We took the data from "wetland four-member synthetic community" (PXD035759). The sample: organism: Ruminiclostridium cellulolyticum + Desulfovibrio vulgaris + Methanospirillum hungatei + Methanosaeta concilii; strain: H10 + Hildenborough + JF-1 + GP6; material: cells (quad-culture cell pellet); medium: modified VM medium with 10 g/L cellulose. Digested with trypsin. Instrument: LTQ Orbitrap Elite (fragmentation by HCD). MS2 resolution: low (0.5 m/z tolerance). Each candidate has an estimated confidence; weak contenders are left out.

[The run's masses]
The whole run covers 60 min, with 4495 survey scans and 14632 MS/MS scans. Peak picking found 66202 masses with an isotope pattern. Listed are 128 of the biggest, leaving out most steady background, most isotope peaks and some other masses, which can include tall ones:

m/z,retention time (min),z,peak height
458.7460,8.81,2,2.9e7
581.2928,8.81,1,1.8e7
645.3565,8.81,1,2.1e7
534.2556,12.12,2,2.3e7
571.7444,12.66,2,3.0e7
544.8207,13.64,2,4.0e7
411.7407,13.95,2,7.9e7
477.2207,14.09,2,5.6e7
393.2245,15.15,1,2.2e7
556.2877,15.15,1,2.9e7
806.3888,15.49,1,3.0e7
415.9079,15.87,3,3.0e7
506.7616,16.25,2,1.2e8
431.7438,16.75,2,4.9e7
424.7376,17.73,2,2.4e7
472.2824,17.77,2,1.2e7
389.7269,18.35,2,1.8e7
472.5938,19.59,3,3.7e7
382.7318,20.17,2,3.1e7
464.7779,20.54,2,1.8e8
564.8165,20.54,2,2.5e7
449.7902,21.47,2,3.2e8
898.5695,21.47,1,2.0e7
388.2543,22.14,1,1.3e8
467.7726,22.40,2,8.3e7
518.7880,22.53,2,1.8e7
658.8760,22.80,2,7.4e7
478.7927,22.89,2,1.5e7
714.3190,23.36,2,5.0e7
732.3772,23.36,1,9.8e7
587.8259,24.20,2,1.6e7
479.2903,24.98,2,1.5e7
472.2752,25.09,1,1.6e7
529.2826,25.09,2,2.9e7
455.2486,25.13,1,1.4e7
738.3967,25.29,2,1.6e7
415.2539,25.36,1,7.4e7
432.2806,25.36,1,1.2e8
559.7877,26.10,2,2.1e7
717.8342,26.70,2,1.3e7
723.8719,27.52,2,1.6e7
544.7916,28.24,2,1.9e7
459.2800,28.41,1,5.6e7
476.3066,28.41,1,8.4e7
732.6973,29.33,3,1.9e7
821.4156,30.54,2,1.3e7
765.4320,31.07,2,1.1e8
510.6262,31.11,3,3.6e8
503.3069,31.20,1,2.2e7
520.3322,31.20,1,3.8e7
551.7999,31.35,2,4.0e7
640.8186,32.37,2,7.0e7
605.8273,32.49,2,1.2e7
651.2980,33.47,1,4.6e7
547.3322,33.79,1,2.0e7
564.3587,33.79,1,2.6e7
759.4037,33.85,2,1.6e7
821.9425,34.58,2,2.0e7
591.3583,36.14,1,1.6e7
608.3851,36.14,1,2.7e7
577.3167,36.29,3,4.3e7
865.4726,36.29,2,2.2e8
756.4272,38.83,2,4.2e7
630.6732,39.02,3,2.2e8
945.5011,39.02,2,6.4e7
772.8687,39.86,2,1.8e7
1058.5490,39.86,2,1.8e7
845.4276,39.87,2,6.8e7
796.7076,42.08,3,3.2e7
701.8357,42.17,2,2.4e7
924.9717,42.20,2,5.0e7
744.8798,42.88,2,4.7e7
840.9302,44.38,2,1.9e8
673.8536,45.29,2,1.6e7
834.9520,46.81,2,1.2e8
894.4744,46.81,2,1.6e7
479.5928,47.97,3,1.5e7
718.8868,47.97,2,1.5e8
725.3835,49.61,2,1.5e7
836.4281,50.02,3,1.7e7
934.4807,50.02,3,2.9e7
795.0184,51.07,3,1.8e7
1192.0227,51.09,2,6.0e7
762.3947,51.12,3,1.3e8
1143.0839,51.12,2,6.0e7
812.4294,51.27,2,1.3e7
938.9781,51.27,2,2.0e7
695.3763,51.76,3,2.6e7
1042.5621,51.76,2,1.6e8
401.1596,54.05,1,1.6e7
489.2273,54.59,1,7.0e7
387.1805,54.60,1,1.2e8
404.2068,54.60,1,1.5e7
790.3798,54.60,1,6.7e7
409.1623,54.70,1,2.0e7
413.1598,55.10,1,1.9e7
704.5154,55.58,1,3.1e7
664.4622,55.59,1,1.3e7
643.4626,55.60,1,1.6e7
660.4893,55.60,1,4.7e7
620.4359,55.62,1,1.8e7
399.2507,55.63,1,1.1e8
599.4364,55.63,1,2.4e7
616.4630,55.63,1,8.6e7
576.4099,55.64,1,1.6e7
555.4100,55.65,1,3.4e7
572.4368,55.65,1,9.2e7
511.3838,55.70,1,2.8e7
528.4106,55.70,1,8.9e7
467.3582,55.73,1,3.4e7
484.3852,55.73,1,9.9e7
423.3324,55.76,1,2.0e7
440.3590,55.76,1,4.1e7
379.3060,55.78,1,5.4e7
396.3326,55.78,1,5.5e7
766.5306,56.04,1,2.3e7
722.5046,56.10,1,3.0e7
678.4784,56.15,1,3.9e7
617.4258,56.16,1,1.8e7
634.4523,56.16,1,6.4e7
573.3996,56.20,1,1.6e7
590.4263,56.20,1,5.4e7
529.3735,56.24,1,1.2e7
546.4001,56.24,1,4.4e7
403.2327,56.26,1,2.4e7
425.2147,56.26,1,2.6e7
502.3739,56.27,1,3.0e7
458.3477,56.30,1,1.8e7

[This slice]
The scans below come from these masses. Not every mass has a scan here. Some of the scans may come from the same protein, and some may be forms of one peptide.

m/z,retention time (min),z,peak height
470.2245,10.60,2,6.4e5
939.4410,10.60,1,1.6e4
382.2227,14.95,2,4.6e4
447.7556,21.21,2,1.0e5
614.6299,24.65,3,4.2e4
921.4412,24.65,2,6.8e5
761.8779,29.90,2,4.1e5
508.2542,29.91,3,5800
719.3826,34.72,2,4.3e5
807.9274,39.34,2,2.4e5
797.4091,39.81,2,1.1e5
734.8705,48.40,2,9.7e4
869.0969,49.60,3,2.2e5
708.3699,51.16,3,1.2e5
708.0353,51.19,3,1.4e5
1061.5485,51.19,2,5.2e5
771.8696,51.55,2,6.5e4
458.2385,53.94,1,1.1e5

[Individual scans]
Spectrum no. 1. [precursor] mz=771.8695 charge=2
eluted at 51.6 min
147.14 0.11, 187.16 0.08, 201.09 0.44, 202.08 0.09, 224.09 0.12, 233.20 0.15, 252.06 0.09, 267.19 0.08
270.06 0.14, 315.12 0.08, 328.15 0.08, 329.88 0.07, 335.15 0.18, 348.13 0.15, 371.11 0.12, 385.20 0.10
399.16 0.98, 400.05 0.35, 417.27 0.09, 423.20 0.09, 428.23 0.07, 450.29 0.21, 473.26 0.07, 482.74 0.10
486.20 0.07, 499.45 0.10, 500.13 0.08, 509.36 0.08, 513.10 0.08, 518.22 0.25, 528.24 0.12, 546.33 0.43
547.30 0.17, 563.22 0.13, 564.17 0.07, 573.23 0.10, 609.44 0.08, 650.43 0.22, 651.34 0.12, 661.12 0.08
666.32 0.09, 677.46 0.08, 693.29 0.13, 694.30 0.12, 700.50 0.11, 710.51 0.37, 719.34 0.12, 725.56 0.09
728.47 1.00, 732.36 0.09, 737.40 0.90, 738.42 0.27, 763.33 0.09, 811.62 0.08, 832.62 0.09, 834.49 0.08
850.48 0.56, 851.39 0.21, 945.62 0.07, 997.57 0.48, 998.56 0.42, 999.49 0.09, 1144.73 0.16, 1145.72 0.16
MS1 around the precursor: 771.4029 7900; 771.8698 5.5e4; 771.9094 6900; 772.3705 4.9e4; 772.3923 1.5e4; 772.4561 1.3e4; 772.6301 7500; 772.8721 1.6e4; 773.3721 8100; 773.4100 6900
Matched peaks: 147.14 y1; 252.06 b3-H2O; 270.06 b3; 335.15 y3; 371.11 a4; 399.16 b4; 400.05 b4 isotope; 450.29 y4; 499.45 y9²⁺; 518.22 a5; 528.24 b5-H2O; 546.33 b5; 547.30 b5 isotope; 563.22 y5; 650.43 y6; 651.34 y6 isotope; 693.29 b6; 737.40 y7; 738.42 y7 isotope; 850.48 y8; 851.39 y8 isotope; 997.57 y9; 1144.73 y10
Suggested sequence: [Gln->pyro-Glu]-QSAEFFISSLDSTK
Certainty: confident, 99%
Other candidates: -
From: Lipoprotein (Ccel_2248, B8I4T5)

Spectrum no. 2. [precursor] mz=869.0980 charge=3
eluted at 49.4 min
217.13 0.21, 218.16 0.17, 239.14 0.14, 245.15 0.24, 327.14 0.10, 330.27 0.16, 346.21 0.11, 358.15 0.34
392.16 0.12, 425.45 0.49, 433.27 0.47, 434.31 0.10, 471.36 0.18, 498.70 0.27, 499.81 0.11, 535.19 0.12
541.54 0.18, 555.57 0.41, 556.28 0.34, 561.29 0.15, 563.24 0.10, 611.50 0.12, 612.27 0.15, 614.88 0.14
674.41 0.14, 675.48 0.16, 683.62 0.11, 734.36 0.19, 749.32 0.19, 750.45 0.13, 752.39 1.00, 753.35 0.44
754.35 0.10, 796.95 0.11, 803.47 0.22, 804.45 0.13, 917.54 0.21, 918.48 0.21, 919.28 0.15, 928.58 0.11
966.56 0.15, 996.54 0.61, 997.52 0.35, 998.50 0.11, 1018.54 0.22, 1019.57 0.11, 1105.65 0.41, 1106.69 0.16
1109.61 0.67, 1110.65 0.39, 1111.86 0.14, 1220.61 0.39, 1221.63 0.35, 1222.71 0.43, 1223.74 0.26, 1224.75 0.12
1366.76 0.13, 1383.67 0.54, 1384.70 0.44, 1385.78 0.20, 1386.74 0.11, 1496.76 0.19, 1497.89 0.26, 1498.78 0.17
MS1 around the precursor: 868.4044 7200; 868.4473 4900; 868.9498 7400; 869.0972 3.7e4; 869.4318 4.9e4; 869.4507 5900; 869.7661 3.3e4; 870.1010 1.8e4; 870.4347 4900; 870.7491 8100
Matched peaks: 217.13 y4²⁺; 218.16 y2; 239.14 b2; 327.14 b6²⁺; 346.21 y3; 425.45 b8²⁺; 433.27 y4; 434.31 y4 isotope; 498.70 b9²⁺; 555.57 b10²⁺; 556.28 b5; 561.29 y5; 612.27 b11²⁺; 674.41 y6; 734.36 b7-H2O; 749.32 y13²⁺; 752.39 b7; 753.35 b7 isotope; 803.47 y7; 804.45 y7 isotope; 917.54 y8; 966.56 b17²⁺; 996.54 b9; 997.52 b9 isotope; 1018.54 y9; 1019.57 y9 isotope; 1105.65 y10; 1106.69 y10 isotope; 1109.61 b10; 1110.65 b10 isotope; 1220.61 y11; 1221.63 y11 isotope; 1222.71 b11; 1223.74 b11 isotope; 1383.67 y12; 1384.70 y12 isotope; 1496.76 y13
Suggested sequence: THTSEPVPFIIYDSTNEIQSQAK
Certainty: confident, 99%
Other candidates: -
From: Proposed homoserine kinase (Ccel_2140, B8I451)

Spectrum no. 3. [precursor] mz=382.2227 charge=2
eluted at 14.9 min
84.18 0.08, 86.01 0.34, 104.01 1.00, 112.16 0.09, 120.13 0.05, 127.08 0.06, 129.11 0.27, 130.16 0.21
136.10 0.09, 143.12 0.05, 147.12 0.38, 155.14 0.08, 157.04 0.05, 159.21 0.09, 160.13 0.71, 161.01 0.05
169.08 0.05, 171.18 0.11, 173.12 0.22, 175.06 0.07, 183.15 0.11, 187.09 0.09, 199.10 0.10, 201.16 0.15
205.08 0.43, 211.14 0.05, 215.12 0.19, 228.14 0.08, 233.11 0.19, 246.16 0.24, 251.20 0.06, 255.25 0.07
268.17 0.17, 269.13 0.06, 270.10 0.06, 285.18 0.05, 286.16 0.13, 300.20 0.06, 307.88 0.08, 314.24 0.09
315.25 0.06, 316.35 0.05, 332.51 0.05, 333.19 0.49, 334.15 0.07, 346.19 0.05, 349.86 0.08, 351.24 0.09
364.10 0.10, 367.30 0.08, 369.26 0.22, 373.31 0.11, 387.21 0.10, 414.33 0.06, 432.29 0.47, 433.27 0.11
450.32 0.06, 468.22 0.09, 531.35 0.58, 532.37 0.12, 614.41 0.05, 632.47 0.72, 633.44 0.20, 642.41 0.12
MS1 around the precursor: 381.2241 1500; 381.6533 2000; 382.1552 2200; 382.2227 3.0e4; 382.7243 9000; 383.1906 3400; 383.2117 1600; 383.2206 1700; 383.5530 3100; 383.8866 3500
Matched peaks: 129.11 y1-H2O; 147.12 y1; 205.08 a2; 215.12 b2-H2O; 228.14 y2-H2O; 233.11 b2; 246.16 y2; 314.24 b3-H2O; 333.19 y3; 373.31 prec-H2O²⁺; 414.33 y4-H2O; 432.29 y4; 433.27 y4 isotope; 531.35 y5; 532.37 y5 isotope; 614.41 y6-H2O; 632.47 y6; 633.44 y6 isotope
Suggested sequence: MTVVSVK
Certainty: confident, 99%
Other candidates: -
From: Uncharacterized protein (Ccel_1567, B8I2C6)

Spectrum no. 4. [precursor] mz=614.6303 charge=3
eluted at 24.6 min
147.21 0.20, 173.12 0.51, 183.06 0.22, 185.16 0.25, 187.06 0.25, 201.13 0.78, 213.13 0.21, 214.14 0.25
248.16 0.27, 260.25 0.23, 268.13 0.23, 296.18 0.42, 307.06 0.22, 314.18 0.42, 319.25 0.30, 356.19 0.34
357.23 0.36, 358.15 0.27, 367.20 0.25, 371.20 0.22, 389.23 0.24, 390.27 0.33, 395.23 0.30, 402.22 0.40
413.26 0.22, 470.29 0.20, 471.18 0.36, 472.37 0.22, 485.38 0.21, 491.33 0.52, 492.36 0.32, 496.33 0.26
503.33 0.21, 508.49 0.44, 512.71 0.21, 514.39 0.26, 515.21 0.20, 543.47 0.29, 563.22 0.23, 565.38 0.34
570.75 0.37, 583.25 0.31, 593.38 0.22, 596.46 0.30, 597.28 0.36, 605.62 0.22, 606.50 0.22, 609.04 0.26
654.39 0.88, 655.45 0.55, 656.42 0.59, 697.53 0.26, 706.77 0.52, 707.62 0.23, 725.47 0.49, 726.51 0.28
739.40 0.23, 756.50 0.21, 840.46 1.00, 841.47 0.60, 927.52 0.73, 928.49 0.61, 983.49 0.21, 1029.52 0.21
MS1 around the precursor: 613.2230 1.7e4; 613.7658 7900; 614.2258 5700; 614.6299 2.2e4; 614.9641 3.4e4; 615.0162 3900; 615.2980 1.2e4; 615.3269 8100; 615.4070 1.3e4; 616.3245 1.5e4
Matched peaks: 147.21 y1; 173.12 a2; 183.06 b2-H2O; 201.13 b2; 248.16 y2; 296.18 b3-H2O; 314.18 b3; 319.25 y3; 390.27 y4; 395.23 b4-H2O; 413.26 b4; 491.33 y5; 496.33 b5-H2O; 514.39 b5; 654.39 y6; 725.47 y7; 726.51 y7 isotope; 840.46 y8; 841.47 y8 isotope; 927.52 y9
Suggested sequence: EAIVTGENTSDAYTAATK
Certainty: confident, 99%
Other candidates: -
From: Small ribosomal subunit protein bS20 (rpsT, B8I3I4)

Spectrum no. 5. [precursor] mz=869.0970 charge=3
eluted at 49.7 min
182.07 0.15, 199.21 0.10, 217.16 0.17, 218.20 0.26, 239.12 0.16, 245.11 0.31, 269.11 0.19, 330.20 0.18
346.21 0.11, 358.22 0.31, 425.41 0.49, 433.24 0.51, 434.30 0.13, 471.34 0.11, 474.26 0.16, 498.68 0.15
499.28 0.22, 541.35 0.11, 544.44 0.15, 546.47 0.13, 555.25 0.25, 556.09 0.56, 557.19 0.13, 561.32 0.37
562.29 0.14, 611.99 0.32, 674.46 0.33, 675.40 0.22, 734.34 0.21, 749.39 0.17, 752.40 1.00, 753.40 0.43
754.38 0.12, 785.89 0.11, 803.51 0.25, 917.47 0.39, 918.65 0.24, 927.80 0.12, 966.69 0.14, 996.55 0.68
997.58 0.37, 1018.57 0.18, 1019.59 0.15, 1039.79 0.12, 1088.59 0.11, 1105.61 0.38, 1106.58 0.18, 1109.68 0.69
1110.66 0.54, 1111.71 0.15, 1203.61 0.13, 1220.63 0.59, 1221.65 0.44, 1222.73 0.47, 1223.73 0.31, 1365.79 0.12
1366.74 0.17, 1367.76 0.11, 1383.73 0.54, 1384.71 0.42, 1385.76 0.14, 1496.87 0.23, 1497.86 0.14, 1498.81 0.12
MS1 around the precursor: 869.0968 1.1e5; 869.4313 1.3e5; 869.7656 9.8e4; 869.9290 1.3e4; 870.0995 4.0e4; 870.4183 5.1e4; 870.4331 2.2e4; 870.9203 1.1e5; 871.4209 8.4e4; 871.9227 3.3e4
Same precursor as scan 2 and at about the same time. Shared peaks include that scan's y6, y7, y8, y9, y10, y11, y12 and y13.
Matched peaks: 217.16 y4²⁺; 218.20 y2; 239.12 b2; 346.21 y3; 425.41 b8²⁺; 433.24 y4; 434.30 y4 isotope; 555.25 b10²⁺; 561.32 y5; 562.29 y5 isotope; 611.99 b11²⁺; 674.46 y6; 734.34 b7-H2O; 752.40 b7; 753.40 b7 isotope; 803.51 y7; 917.47 y8; 918.65 y8 isotope; 927.80 y16²⁺; 966.69 b17²⁺; 996.55 b9; 997.58 b9 isotope; 1018.57 y9; 1088.59 y10-NH3; 1105.61 y10; 1106.58 y10 isotope; 1109.68 b10; 1110.66 b10 isotope; 1203.61 y11-NH3; 1220.63 y11; 1221.65 y11 isotope; 1222.73 b11; 1223.73 b11 isotope; 1383.73 y12; 1384.71 y12 isotope; 1496.87 y13; 1497.86 y13 isotope
Suggested sequence: THTSEPVPFIIYDSTNEIQSQAK
Certainty: confident, 99%
Other candidates: -
From: Proposed homoserine kinase (Ccel_2140, B8I451)

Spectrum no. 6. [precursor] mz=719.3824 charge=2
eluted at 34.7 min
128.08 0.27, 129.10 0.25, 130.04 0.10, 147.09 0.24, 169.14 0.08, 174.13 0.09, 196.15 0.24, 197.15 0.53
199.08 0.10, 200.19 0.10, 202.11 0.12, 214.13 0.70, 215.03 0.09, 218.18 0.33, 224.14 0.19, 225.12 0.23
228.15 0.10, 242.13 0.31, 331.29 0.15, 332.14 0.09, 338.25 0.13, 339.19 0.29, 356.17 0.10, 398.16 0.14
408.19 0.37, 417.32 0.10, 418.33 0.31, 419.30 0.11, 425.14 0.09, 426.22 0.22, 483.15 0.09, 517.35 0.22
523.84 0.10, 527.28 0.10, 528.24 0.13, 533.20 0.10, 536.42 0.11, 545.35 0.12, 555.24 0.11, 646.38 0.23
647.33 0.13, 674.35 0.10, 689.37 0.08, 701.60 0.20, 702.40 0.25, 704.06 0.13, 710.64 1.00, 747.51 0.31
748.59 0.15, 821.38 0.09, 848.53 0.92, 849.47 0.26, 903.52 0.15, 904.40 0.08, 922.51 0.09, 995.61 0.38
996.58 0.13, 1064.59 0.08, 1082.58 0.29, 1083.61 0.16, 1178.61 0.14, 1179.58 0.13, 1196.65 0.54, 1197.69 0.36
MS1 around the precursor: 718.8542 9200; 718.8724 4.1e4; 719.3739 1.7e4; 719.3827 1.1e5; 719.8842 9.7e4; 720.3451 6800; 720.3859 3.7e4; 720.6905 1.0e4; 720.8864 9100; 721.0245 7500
Matched peaks: 147.09 y1; 200.19 y2-H2O; 214.13 a2; 218.18 y2; 224.14 b2-H2O; 225.12 b2-NH3; 242.13 b2; 331.29 y3; 338.25 b3-H2O; 339.19 b3-NH3; 356.17 b3; 418.33 y4; 419.30 y4 isotope; 426.22 b4-NH3; 517.35 y5; 646.38 y6; 647.33 y6 isotope; 674.35 b6-NH3; 710.64 prec-H2O²⁺; 747.51 y7; 748.59 y7 isotope; 848.53 y8; 849.47 y8 isotope; 903.52 b8-H2O; 995.61 y9; 996.58 y9 isotope; 1064.59 y10-H2O; 1082.58 y10; 1083.61 y10 isotope; 1178.61 y11-H2O; 1196.65 y11; 1197.69 y11 isotope
Suggested sequence: QLNSFTTEVSLAK
Certainty: confident, 99%
Other candidates: -
From: Pyridoxal 5'-phosphate synthase subunit PdxT (pdxT, B8I364)

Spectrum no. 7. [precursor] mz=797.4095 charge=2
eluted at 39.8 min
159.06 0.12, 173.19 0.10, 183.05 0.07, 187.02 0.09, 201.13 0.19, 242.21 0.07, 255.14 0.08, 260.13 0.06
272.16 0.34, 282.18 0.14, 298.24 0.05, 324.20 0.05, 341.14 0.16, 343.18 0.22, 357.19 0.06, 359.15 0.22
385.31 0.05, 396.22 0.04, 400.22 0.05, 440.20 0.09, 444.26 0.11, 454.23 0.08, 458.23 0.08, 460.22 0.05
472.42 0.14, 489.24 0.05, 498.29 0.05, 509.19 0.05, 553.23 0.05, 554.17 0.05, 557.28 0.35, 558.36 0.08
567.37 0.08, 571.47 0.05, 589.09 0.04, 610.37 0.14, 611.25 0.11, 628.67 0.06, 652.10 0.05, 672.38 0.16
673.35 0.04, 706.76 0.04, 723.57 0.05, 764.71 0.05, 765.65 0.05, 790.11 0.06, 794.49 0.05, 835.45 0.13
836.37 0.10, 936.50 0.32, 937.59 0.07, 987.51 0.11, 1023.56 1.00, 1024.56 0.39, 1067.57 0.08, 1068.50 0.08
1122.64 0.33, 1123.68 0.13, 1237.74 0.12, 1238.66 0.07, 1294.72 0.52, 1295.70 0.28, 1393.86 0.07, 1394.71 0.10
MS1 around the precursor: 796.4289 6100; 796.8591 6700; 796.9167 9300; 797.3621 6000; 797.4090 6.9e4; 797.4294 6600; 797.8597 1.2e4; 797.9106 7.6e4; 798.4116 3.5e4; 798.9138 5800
Matched peaks: 173.19 a2; 183.05 b2-H2O; 201.13 b2; 255.14 y2-NH3; 272.16 y2; 282.18 b3-H2O; 343.18 y3; 357.19 b4; 444.26 y4; 454.23 b5-H2O; 472.42 b5; 553.23 b6-H2O; 557.28 y5; 558.36 y5 isotope; 571.47 b6; 610.37 y11-H2O²⁺; 672.38 y6; 673.35 y6 isotope; 835.45 y7; 936.50 y8; 937.59 y8 isotope; 1023.56 y9; 1024.56 y9 isotope; 1122.64 y10; 1123.68 y10 isotope; 1237.74 y11; 1238.66 y11 isotope; 1294.72 y12; 1295.70 y12 isotope; 1393.86 y13
Suggested sequence: LSVGDVSTYDITAPR
Certainty: confident, 99%
Other candidates: -
From: Metal dependent phosphohydrolase (Ccel_0575, B8I732)

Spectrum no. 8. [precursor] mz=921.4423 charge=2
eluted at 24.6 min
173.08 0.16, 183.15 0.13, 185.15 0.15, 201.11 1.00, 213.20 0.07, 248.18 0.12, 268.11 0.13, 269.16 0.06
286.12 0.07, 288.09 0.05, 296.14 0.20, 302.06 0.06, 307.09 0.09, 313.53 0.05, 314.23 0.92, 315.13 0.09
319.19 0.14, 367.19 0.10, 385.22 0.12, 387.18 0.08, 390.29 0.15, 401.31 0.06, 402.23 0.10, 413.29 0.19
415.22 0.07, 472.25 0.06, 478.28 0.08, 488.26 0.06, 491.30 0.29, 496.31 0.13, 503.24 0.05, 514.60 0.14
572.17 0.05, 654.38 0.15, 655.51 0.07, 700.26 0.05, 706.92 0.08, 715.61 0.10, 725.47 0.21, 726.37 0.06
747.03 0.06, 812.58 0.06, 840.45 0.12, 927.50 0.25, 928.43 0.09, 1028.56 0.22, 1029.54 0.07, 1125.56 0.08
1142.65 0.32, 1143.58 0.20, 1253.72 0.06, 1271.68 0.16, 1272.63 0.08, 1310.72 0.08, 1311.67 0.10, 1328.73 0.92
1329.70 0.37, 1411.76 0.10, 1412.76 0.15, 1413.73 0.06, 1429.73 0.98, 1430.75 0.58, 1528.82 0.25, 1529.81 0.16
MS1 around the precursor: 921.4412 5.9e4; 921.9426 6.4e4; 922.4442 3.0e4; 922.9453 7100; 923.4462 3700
The same neutral mass as scan 4, in a different charge state and at about the same time. The peaks in common include that scan's y2, y3, y4, y5, y6, y7, y8 and y9.
Matched peaks: 173.08 a2; 183.15 b2-H2O; 201.11 b2; 248.18 y2; 286.12 a3; 296.14 b3-H2O; 314.23 b3; 319.19 y3; 385.22 a4; 390.29 y4; 413.29 b4; 491.30 y5; 496.31 b5-H2O; 654.38 y6; 655.51 y6 isotope; 715.61 y14²⁺; 725.47 y7; 726.37 y7 isotope; 812.58 y16-H2O²⁺; 840.45 y8; 927.50 y9; 928.43 y9 isotope; 1028.56 y10; 1029.54 y10 isotope; 1125.56 y11-NH3; 1142.65 y11; 1143.58 y11 isotope; 1253.72 y12-H2O; 1271.68 y12; 1272.63 y12 isotope; 1310.72 y13-H2O; 1311.67 y13-NH3; 1328.73 y13; 1329.70 y13 isotope; 1411.76 y14-H2O; 1412.76 y14-NH3; 1413.73 y14-NH3 isotope; 1429.73 y14; 1430.75 y14 isotope; 1528.82 y15; 1529.81 y15 isotope
Suggested sequence: EAIVTGENTSDAYTAATK
Certainty: confident, 99%
Other candidates: -
From: Small ribosomal subunit protein bS20 (rpsT, B8I3I4)

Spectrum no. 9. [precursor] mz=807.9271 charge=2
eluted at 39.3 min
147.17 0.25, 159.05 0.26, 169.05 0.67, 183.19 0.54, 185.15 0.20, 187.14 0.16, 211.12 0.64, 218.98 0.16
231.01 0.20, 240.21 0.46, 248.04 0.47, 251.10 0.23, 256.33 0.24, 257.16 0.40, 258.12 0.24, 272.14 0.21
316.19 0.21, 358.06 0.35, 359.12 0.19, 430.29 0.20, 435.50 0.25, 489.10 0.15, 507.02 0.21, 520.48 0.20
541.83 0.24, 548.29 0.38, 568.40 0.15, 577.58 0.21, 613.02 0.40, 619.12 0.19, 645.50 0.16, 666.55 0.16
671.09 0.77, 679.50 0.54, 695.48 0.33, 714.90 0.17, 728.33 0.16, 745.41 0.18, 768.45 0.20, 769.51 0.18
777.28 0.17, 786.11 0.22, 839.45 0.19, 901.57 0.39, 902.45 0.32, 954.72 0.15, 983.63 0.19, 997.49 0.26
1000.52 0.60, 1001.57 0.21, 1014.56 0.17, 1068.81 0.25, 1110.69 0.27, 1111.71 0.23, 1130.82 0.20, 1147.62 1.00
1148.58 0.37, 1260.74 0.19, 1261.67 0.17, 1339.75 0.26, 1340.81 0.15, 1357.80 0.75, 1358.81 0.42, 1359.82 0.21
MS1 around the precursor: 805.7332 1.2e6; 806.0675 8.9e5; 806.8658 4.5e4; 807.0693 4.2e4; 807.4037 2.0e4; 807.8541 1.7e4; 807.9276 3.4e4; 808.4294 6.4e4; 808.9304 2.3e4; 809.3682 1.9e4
Matched peaks: 159.05 a2; 169.05 b2-H2O; 187.14 b2; 231.01 y2-NH3; 240.21 b3-H2O; 248.04 y2; 679.50 y12²⁺; 714.90 y13²⁺; 728.33 y7-NH3; 745.41 y7; 901.57 y8; 1000.52 y9; 1001.57 y9 isotope; 1147.62 y10; 1148.58 y10 isotope; 1260.74 y11; 1261.67 y11 isotope; 1339.75 y12-H2O or a13; 1357.80 y12; 1358.81 y12 isotope
Suggested sequence: VSAPLFVRPETGLND
Certainty: confident, 99%
Other candidates: -
From: Aspartate--ammonia ligase (asnA, B8I6R1)

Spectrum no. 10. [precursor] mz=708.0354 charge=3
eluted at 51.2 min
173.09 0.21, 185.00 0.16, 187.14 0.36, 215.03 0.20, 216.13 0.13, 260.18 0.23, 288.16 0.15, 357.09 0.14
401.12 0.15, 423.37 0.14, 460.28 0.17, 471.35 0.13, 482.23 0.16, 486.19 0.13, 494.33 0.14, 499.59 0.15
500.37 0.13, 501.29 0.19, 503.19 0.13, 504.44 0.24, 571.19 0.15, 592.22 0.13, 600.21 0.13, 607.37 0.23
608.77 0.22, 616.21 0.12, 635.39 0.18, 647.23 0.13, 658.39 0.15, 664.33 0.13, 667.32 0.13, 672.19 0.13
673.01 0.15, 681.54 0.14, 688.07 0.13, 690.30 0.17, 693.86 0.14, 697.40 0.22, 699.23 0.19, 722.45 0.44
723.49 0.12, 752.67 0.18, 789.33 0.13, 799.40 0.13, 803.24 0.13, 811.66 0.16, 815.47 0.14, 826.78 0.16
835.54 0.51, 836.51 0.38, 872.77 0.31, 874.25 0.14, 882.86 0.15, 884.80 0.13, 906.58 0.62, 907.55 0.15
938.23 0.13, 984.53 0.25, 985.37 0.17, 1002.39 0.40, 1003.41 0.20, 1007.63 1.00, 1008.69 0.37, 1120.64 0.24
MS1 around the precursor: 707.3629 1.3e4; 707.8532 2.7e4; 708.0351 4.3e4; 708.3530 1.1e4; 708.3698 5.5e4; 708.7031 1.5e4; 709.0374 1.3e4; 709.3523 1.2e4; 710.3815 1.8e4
Matched peaks: 187.14 a2; 260.18 y2; 401.12 b4; 460.28 y4; 482.23 b5-H2O; 504.44 y9²⁺; 607.37 y5; 608.77 b12²⁺; 635.39 b13-H2O²⁺; 722.45 y6; 723.49 y6 isotope; 835.54 y7; 906.58 y8; 907.55 y8 isotope; 1002.39 b10; 1003.41 b10 isotope; 1007.63 y9; 1008.69 y9 isotope; 1120.64 y10
Suggested sequence: LTADVDGDSQITALDFSLIK
Certainty: confident, 99%
Other candidates: -
From: Alpha-galactosidase (Ccel_1597, B8I2F6)

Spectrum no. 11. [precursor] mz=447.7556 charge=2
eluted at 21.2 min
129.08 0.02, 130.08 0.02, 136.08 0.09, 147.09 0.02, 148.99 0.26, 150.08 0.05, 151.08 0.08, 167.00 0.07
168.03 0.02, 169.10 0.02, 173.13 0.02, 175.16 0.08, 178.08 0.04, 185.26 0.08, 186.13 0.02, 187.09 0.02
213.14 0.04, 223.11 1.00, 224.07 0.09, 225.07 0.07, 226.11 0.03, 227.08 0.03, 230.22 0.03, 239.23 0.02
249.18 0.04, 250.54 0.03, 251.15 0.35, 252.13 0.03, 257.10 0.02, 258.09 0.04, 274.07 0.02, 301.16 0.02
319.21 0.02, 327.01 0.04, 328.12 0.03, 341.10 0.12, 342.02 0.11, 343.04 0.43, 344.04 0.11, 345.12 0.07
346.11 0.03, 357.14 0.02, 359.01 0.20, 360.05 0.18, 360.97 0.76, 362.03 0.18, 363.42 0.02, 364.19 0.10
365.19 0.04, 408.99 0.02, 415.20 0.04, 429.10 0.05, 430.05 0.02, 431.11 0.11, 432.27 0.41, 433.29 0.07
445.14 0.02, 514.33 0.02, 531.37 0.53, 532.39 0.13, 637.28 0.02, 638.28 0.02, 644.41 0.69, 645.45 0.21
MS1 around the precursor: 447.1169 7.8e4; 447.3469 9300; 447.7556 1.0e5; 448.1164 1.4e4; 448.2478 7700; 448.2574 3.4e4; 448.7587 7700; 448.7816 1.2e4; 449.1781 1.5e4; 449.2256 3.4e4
Matched peaks: 136.08 imm(Y); 175.16 y1; 223.11 a2; 251.15 b2; 364.19 b3; 365.19 b3 isotope; 415.20 y4-NH3; 432.27 y4; 433.29 y4 isotope; 531.37 y5; 532.39 y5 isotope; 644.41 y6; 645.45 y6 isotope
Suggested sequence: SYLVSAVR
Certainty: confident, 99%
Other candidates: -
From: Pvc16 N-terminal domain-containing protein (Ccel_1500, B8I226)

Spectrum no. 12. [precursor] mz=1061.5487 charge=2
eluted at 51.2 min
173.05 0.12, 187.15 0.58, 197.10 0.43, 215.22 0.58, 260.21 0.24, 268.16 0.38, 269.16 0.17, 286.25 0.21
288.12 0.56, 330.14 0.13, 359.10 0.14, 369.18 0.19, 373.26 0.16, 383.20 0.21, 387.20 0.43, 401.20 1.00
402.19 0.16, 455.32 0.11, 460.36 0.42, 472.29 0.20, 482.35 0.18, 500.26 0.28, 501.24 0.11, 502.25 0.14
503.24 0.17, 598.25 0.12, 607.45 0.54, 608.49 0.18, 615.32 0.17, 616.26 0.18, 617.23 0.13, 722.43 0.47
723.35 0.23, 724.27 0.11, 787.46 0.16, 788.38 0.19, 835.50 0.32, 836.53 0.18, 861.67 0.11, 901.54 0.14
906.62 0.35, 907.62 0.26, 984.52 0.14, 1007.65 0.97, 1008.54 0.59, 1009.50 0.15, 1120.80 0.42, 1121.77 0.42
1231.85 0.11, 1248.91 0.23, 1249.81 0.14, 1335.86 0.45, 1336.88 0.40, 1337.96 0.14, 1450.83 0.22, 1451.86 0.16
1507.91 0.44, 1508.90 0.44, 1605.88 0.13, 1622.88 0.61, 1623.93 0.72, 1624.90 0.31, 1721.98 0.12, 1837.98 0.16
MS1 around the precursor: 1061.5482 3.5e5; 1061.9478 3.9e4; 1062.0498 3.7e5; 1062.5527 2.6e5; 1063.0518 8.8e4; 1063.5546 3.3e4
Same neutral mass as scan 10, at another charge and at about the same time. The peaks in common include scan 10's y2, y4, y5, y6, y7, y8, y9 and y10.
Matched peaks: 187.15 a2; 197.10 b2-H2O; 215.22 b2; 260.21 y2; 268.16 b3-H2O; 286.25 b3; 373.26 y3 or a4; 383.20 b4-H2O; 401.20 b4; 402.19 b4 isotope; 460.36 y4; 472.29 a5; 482.35 b5-H2O; 500.26 b5; 501.24 b5 isotope; 607.45 y5; 608.49 y5 isotope; 615.32 b6; 722.43 y6; 723.35 y6 isotope; 787.46 b8; 835.50 y7; 836.53 y7 isotope; 861.67 y16²⁺; 906.62 y8; 907.62 y8 isotope; 984.52 b10-H2O; 1007.65 y9; 1008.54 y9 isotope; 1120.80 y10; 1231.85 y11-NH3; 1248.91 y11; 1249.81 y11 isotope; 1335.86 y12; 1336.88 y12 isotope; 1450.83 y13; 1451.86 y13 isotope; 1507.91 y14; 1508.90 y14 isotope; 1605.88 y15-NH3; 1622.88 y15; 1623.93 y15 isotope; 1721.98 y16
Suggested sequence: LTADVDGDSQITALDFSLIK
Certainty: confident, 99%
Other candidates: -
From: Alpha-galactosidase (Ccel_1597, B8I2F6)

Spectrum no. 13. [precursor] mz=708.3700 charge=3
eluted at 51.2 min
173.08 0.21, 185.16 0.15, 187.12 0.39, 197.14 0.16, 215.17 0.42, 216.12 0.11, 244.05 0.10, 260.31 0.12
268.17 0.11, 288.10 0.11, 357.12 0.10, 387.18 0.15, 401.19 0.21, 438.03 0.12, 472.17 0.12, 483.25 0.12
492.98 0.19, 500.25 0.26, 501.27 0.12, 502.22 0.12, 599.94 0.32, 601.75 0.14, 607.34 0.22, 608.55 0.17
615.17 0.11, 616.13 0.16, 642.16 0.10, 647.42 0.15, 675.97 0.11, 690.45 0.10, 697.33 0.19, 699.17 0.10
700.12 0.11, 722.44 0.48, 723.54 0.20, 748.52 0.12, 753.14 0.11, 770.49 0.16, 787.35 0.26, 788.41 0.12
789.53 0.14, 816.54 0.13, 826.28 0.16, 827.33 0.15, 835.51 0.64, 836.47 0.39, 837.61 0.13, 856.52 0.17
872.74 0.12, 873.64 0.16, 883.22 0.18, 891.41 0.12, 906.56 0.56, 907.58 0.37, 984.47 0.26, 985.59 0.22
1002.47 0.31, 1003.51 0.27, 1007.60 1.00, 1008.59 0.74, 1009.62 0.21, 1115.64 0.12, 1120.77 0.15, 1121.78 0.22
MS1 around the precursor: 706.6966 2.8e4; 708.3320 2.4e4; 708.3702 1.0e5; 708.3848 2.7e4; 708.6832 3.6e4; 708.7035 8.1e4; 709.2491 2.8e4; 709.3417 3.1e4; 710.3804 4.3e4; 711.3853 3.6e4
Matched peaks: 187.12 a2; 197.14 b2-H2O; 215.17 b2; 260.31 y2; 268.17 b3-H2O; 401.19 b4; 492.98 b10-H2O²⁺; 500.25 b5; 502.22 b10²⁺; 599.94 b12-H2O²⁺; 607.34 y5; 722.44 y6; 723.54 y6 isotope; 787.35 b8; 788.41 b8 isotope; 835.51 y7; 836.47 y7 isotope; 906.56 y8; 907.58 y8 isotope; 984.47 b10-H2O; 1002.47 b10; 1007.60 y9; 1008.59 y9 isotope; 1115.64 b11; 1120.77 y10
Suggested sequence: LTADVDGDSQITALDFSLIK with an M+1 precursor
Certainty: confident, 99%
Other candidates: -
From: Alpha-galactosidase (Ccel_1597, B8I2F6)

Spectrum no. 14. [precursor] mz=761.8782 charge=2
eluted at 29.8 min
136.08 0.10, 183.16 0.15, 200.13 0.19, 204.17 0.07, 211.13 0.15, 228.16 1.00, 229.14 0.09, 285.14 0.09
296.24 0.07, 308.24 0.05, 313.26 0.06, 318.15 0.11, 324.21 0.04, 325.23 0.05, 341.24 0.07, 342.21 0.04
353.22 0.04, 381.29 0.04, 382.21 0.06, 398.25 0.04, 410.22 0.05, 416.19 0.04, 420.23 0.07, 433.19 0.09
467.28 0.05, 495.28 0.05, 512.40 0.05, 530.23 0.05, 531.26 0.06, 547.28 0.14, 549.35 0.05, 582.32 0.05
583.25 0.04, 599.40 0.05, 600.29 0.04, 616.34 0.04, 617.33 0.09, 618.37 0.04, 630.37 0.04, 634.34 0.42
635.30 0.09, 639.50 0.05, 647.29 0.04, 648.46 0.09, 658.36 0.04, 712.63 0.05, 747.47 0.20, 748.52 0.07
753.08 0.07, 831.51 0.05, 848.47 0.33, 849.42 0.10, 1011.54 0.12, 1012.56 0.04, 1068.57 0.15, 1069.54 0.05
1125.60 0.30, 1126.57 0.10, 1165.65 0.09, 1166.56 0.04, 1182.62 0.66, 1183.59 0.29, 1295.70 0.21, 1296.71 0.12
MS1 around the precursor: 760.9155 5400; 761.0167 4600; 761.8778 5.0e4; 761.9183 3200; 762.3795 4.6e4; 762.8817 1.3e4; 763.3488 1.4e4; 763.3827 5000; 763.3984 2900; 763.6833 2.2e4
Matched peaks: 136.08 imm(Y); 200.13 a2; 204.17 y2; 211.13 b2-NH3; 228.16 b2; 313.26 a3; 318.15 y3; 324.21 b3-NH3; 341.24 b3; 381.29 b4-NH3; 398.25 b4; 416.19 y4-NH3; 433.19 y4; 495.28 b6-NH3; 512.40 b6; 530.23 y5-NH3; 547.28 y5; 616.34 y6-H2O; 617.33 y6-NH3; 618.37 y6-NH3 isotope; 634.34 y6; 635.30 y6 isotope; 648.46 y13²⁺; 658.36 b7-NH3; 747.47 y7; 753.08 prec-H2O²⁺; 831.51 y8-NH3; 848.47 y8; 849.42 y8 isotope; 1011.54 y9; 1012.56 y9 isotope; 1068.57 y10; 1069.54 y10 isotope; 1125.60 y11; 1126.57 y11 isotope; 1165.65 y12-NH3; 1166.56 y12-NH3 isotope; 1182.62 y12; 1183.59 y12 isotope; 1295.70 y13; 1296.71 y13 isotope
Suggested sequence: LNLGGGYTLSNDNGK
Certainty: confident, 99%
Other candidates: -
From: Penicillin-binding protein transpeptidase (Ccel_2476, B8I639)

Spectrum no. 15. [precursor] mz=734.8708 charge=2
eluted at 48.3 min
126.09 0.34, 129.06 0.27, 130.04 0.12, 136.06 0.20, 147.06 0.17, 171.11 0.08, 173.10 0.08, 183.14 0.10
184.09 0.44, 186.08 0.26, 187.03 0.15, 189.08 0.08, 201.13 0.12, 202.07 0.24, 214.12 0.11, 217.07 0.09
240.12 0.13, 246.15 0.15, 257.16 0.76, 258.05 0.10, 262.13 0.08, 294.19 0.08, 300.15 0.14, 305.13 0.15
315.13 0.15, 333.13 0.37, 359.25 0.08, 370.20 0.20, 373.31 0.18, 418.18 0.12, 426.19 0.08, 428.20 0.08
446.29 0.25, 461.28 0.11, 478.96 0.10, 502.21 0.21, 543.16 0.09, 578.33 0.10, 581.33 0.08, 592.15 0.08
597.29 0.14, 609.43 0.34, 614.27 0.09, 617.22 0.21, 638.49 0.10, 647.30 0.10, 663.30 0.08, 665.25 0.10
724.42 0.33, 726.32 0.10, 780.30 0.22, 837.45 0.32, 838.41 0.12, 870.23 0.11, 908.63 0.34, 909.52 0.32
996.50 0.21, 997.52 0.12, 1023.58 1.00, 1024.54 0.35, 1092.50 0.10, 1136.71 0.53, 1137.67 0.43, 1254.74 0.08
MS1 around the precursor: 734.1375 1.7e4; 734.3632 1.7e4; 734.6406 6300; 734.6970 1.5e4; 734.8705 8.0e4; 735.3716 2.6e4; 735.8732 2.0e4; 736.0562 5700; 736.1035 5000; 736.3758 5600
Matched peaks: 129.06 y1-H2O; 136.06 imm(Y); 147.06 y1; 184.09 b3-H2O; 202.07 b3; 246.15 y2; 305.13 a4; 315.13 b4-H2O; 333.13 b4; 359.25 y3; 418.18 a5; 428.20 b5-H2O; 446.29 y4 or b5; 543.16 b6-H2O; 609.43 y5; 614.27 b7-H2O; 724.42 y6; 837.45 y7; 838.41 y7 isotope; 908.63 y8; 1023.58 y9; 1024.54 y9 isotope; 1092.50 b11-H2O; 1136.71 y10; 1137.67 y10 isotope
Suggested sequence: GSGMIDALDYSLVK
Certainty: confident, 99%
Other candidates: -
From: Alpha-galactosidase (Ccel_1597, B8I2F6)

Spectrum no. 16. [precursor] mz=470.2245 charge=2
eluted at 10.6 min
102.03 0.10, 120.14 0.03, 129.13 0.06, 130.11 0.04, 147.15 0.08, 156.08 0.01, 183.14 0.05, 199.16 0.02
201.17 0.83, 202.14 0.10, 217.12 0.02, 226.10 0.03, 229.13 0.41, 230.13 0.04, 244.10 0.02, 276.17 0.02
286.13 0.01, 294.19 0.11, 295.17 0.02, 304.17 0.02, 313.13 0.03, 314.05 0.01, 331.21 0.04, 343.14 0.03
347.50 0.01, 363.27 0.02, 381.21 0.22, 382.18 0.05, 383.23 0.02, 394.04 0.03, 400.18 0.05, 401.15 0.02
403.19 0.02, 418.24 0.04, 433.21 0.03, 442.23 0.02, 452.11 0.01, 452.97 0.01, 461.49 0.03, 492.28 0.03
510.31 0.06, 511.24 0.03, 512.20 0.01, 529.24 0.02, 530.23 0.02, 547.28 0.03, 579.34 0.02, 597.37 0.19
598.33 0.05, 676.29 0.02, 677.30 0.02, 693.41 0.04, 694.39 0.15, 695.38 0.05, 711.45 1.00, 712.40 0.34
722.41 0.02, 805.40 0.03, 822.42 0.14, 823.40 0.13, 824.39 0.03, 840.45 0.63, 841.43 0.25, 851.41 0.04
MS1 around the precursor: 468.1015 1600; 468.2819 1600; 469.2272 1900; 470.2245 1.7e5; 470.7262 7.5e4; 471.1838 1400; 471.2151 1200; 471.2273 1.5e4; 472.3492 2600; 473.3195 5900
Matched peaks: 120.14 imm(F); 129.13 y1-H2O; 147.15 y1; 201.17 a2; 229.13 b2; 294.19 y2; 343.14 b3; 363.27 y3-H2O; 381.21 y3; 382.18 y3 isotope; 492.28 y4-H2O; 510.31 y4; 579.34 y5-H2O; 597.37 y5; 598.33 y5 isotope; 693.41 y6-H2O; 694.39 y6-NH3; 695.38 y6-NH3 isotope; 711.45 y6; 712.40 y6 isotope; 822.42 y7-H2O; 840.45 y7; 841.43 y7 isotope
Suggested sequence: VENSESFK
Certainty: confident, 99%
Other candidates: -
From: Uncharacterized protein (Ccel_1567, B8I2C6)

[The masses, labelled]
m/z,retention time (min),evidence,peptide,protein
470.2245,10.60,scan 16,VENSESFK,Uncharacterized protein (B8I2C6)
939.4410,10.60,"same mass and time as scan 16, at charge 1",VENSESFK,Uncharacterized protein (B8I2C6)
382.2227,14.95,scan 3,MTVVSVK,Uncharacterized protein (B8I2C6)
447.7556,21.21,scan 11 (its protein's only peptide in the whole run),SYLVSAVR,Pvc16 N-terminal domain-containing protein (B8I226) (rests on one peptide)
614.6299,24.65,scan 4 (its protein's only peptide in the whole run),EAIVTGENTSDAYTAATK,rpsT (rests on one peptide)
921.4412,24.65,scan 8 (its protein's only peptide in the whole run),EAIVTGENTSDAYTAATK,rpsT (rests on one peptide)
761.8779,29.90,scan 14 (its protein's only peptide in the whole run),LNLGGGYTLSNDNGK,Penicillin-binding protein transpeptidase (B8I639) (rests on one peptide)
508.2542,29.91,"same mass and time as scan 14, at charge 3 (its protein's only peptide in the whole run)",LNLGGGYTLSNDNGK,Penicillin-binding protein transpeptidase (B8I639) (rests on one peptide)
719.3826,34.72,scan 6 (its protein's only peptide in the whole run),QLNSFTTEVSLAK,pdxT (rests on one peptide)
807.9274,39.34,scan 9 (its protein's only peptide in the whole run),VSAPLFVRPETGLND,asnA (rests on one peptide)
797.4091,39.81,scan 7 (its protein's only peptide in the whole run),LSVGDVSTYDITAPR,Metal dependent phosphohydrolase (B8I732) (rests on one peptide)
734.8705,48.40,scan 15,GSGMIDALDYSLVK,Alpha-galactosidase (B8I2F6)
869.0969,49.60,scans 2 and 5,THTSEPVPFIIYDSTNEIQSQAK,Proposed homoserine kinase (B8I451)
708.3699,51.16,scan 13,LTADVDGDSQITALDFSLIK with an M+1 precursor,Alpha-galactosidase (B8I2F6)
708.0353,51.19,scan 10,LTADVDGDSQITALDFSLIK,Alpha-galactosidase (B8I2F6)
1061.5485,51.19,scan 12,LTADVDGDSQITALDFSLIK,Alpha-galactosidase (B8I2F6)
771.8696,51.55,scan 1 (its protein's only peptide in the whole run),[Gln->pyro-Glu]-QSAEFFISSLDSTK,Lipoprotein (B8I4T5) (rests on one peptide)
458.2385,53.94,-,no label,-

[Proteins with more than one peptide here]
- Scans 3 and 16: 2 peptides of Uncharacterized protein (Ccel_1567, B8I2C6). These scans cover residues 35-42 and 82-88 of its 97 residues.
- Scans 10, 12, 13 and 15: 2 peptides of Alpha-galactosidase (Ccel_1597, B8I2F6). These scans cover residues 409-422 and 439-458 of its 471 residues.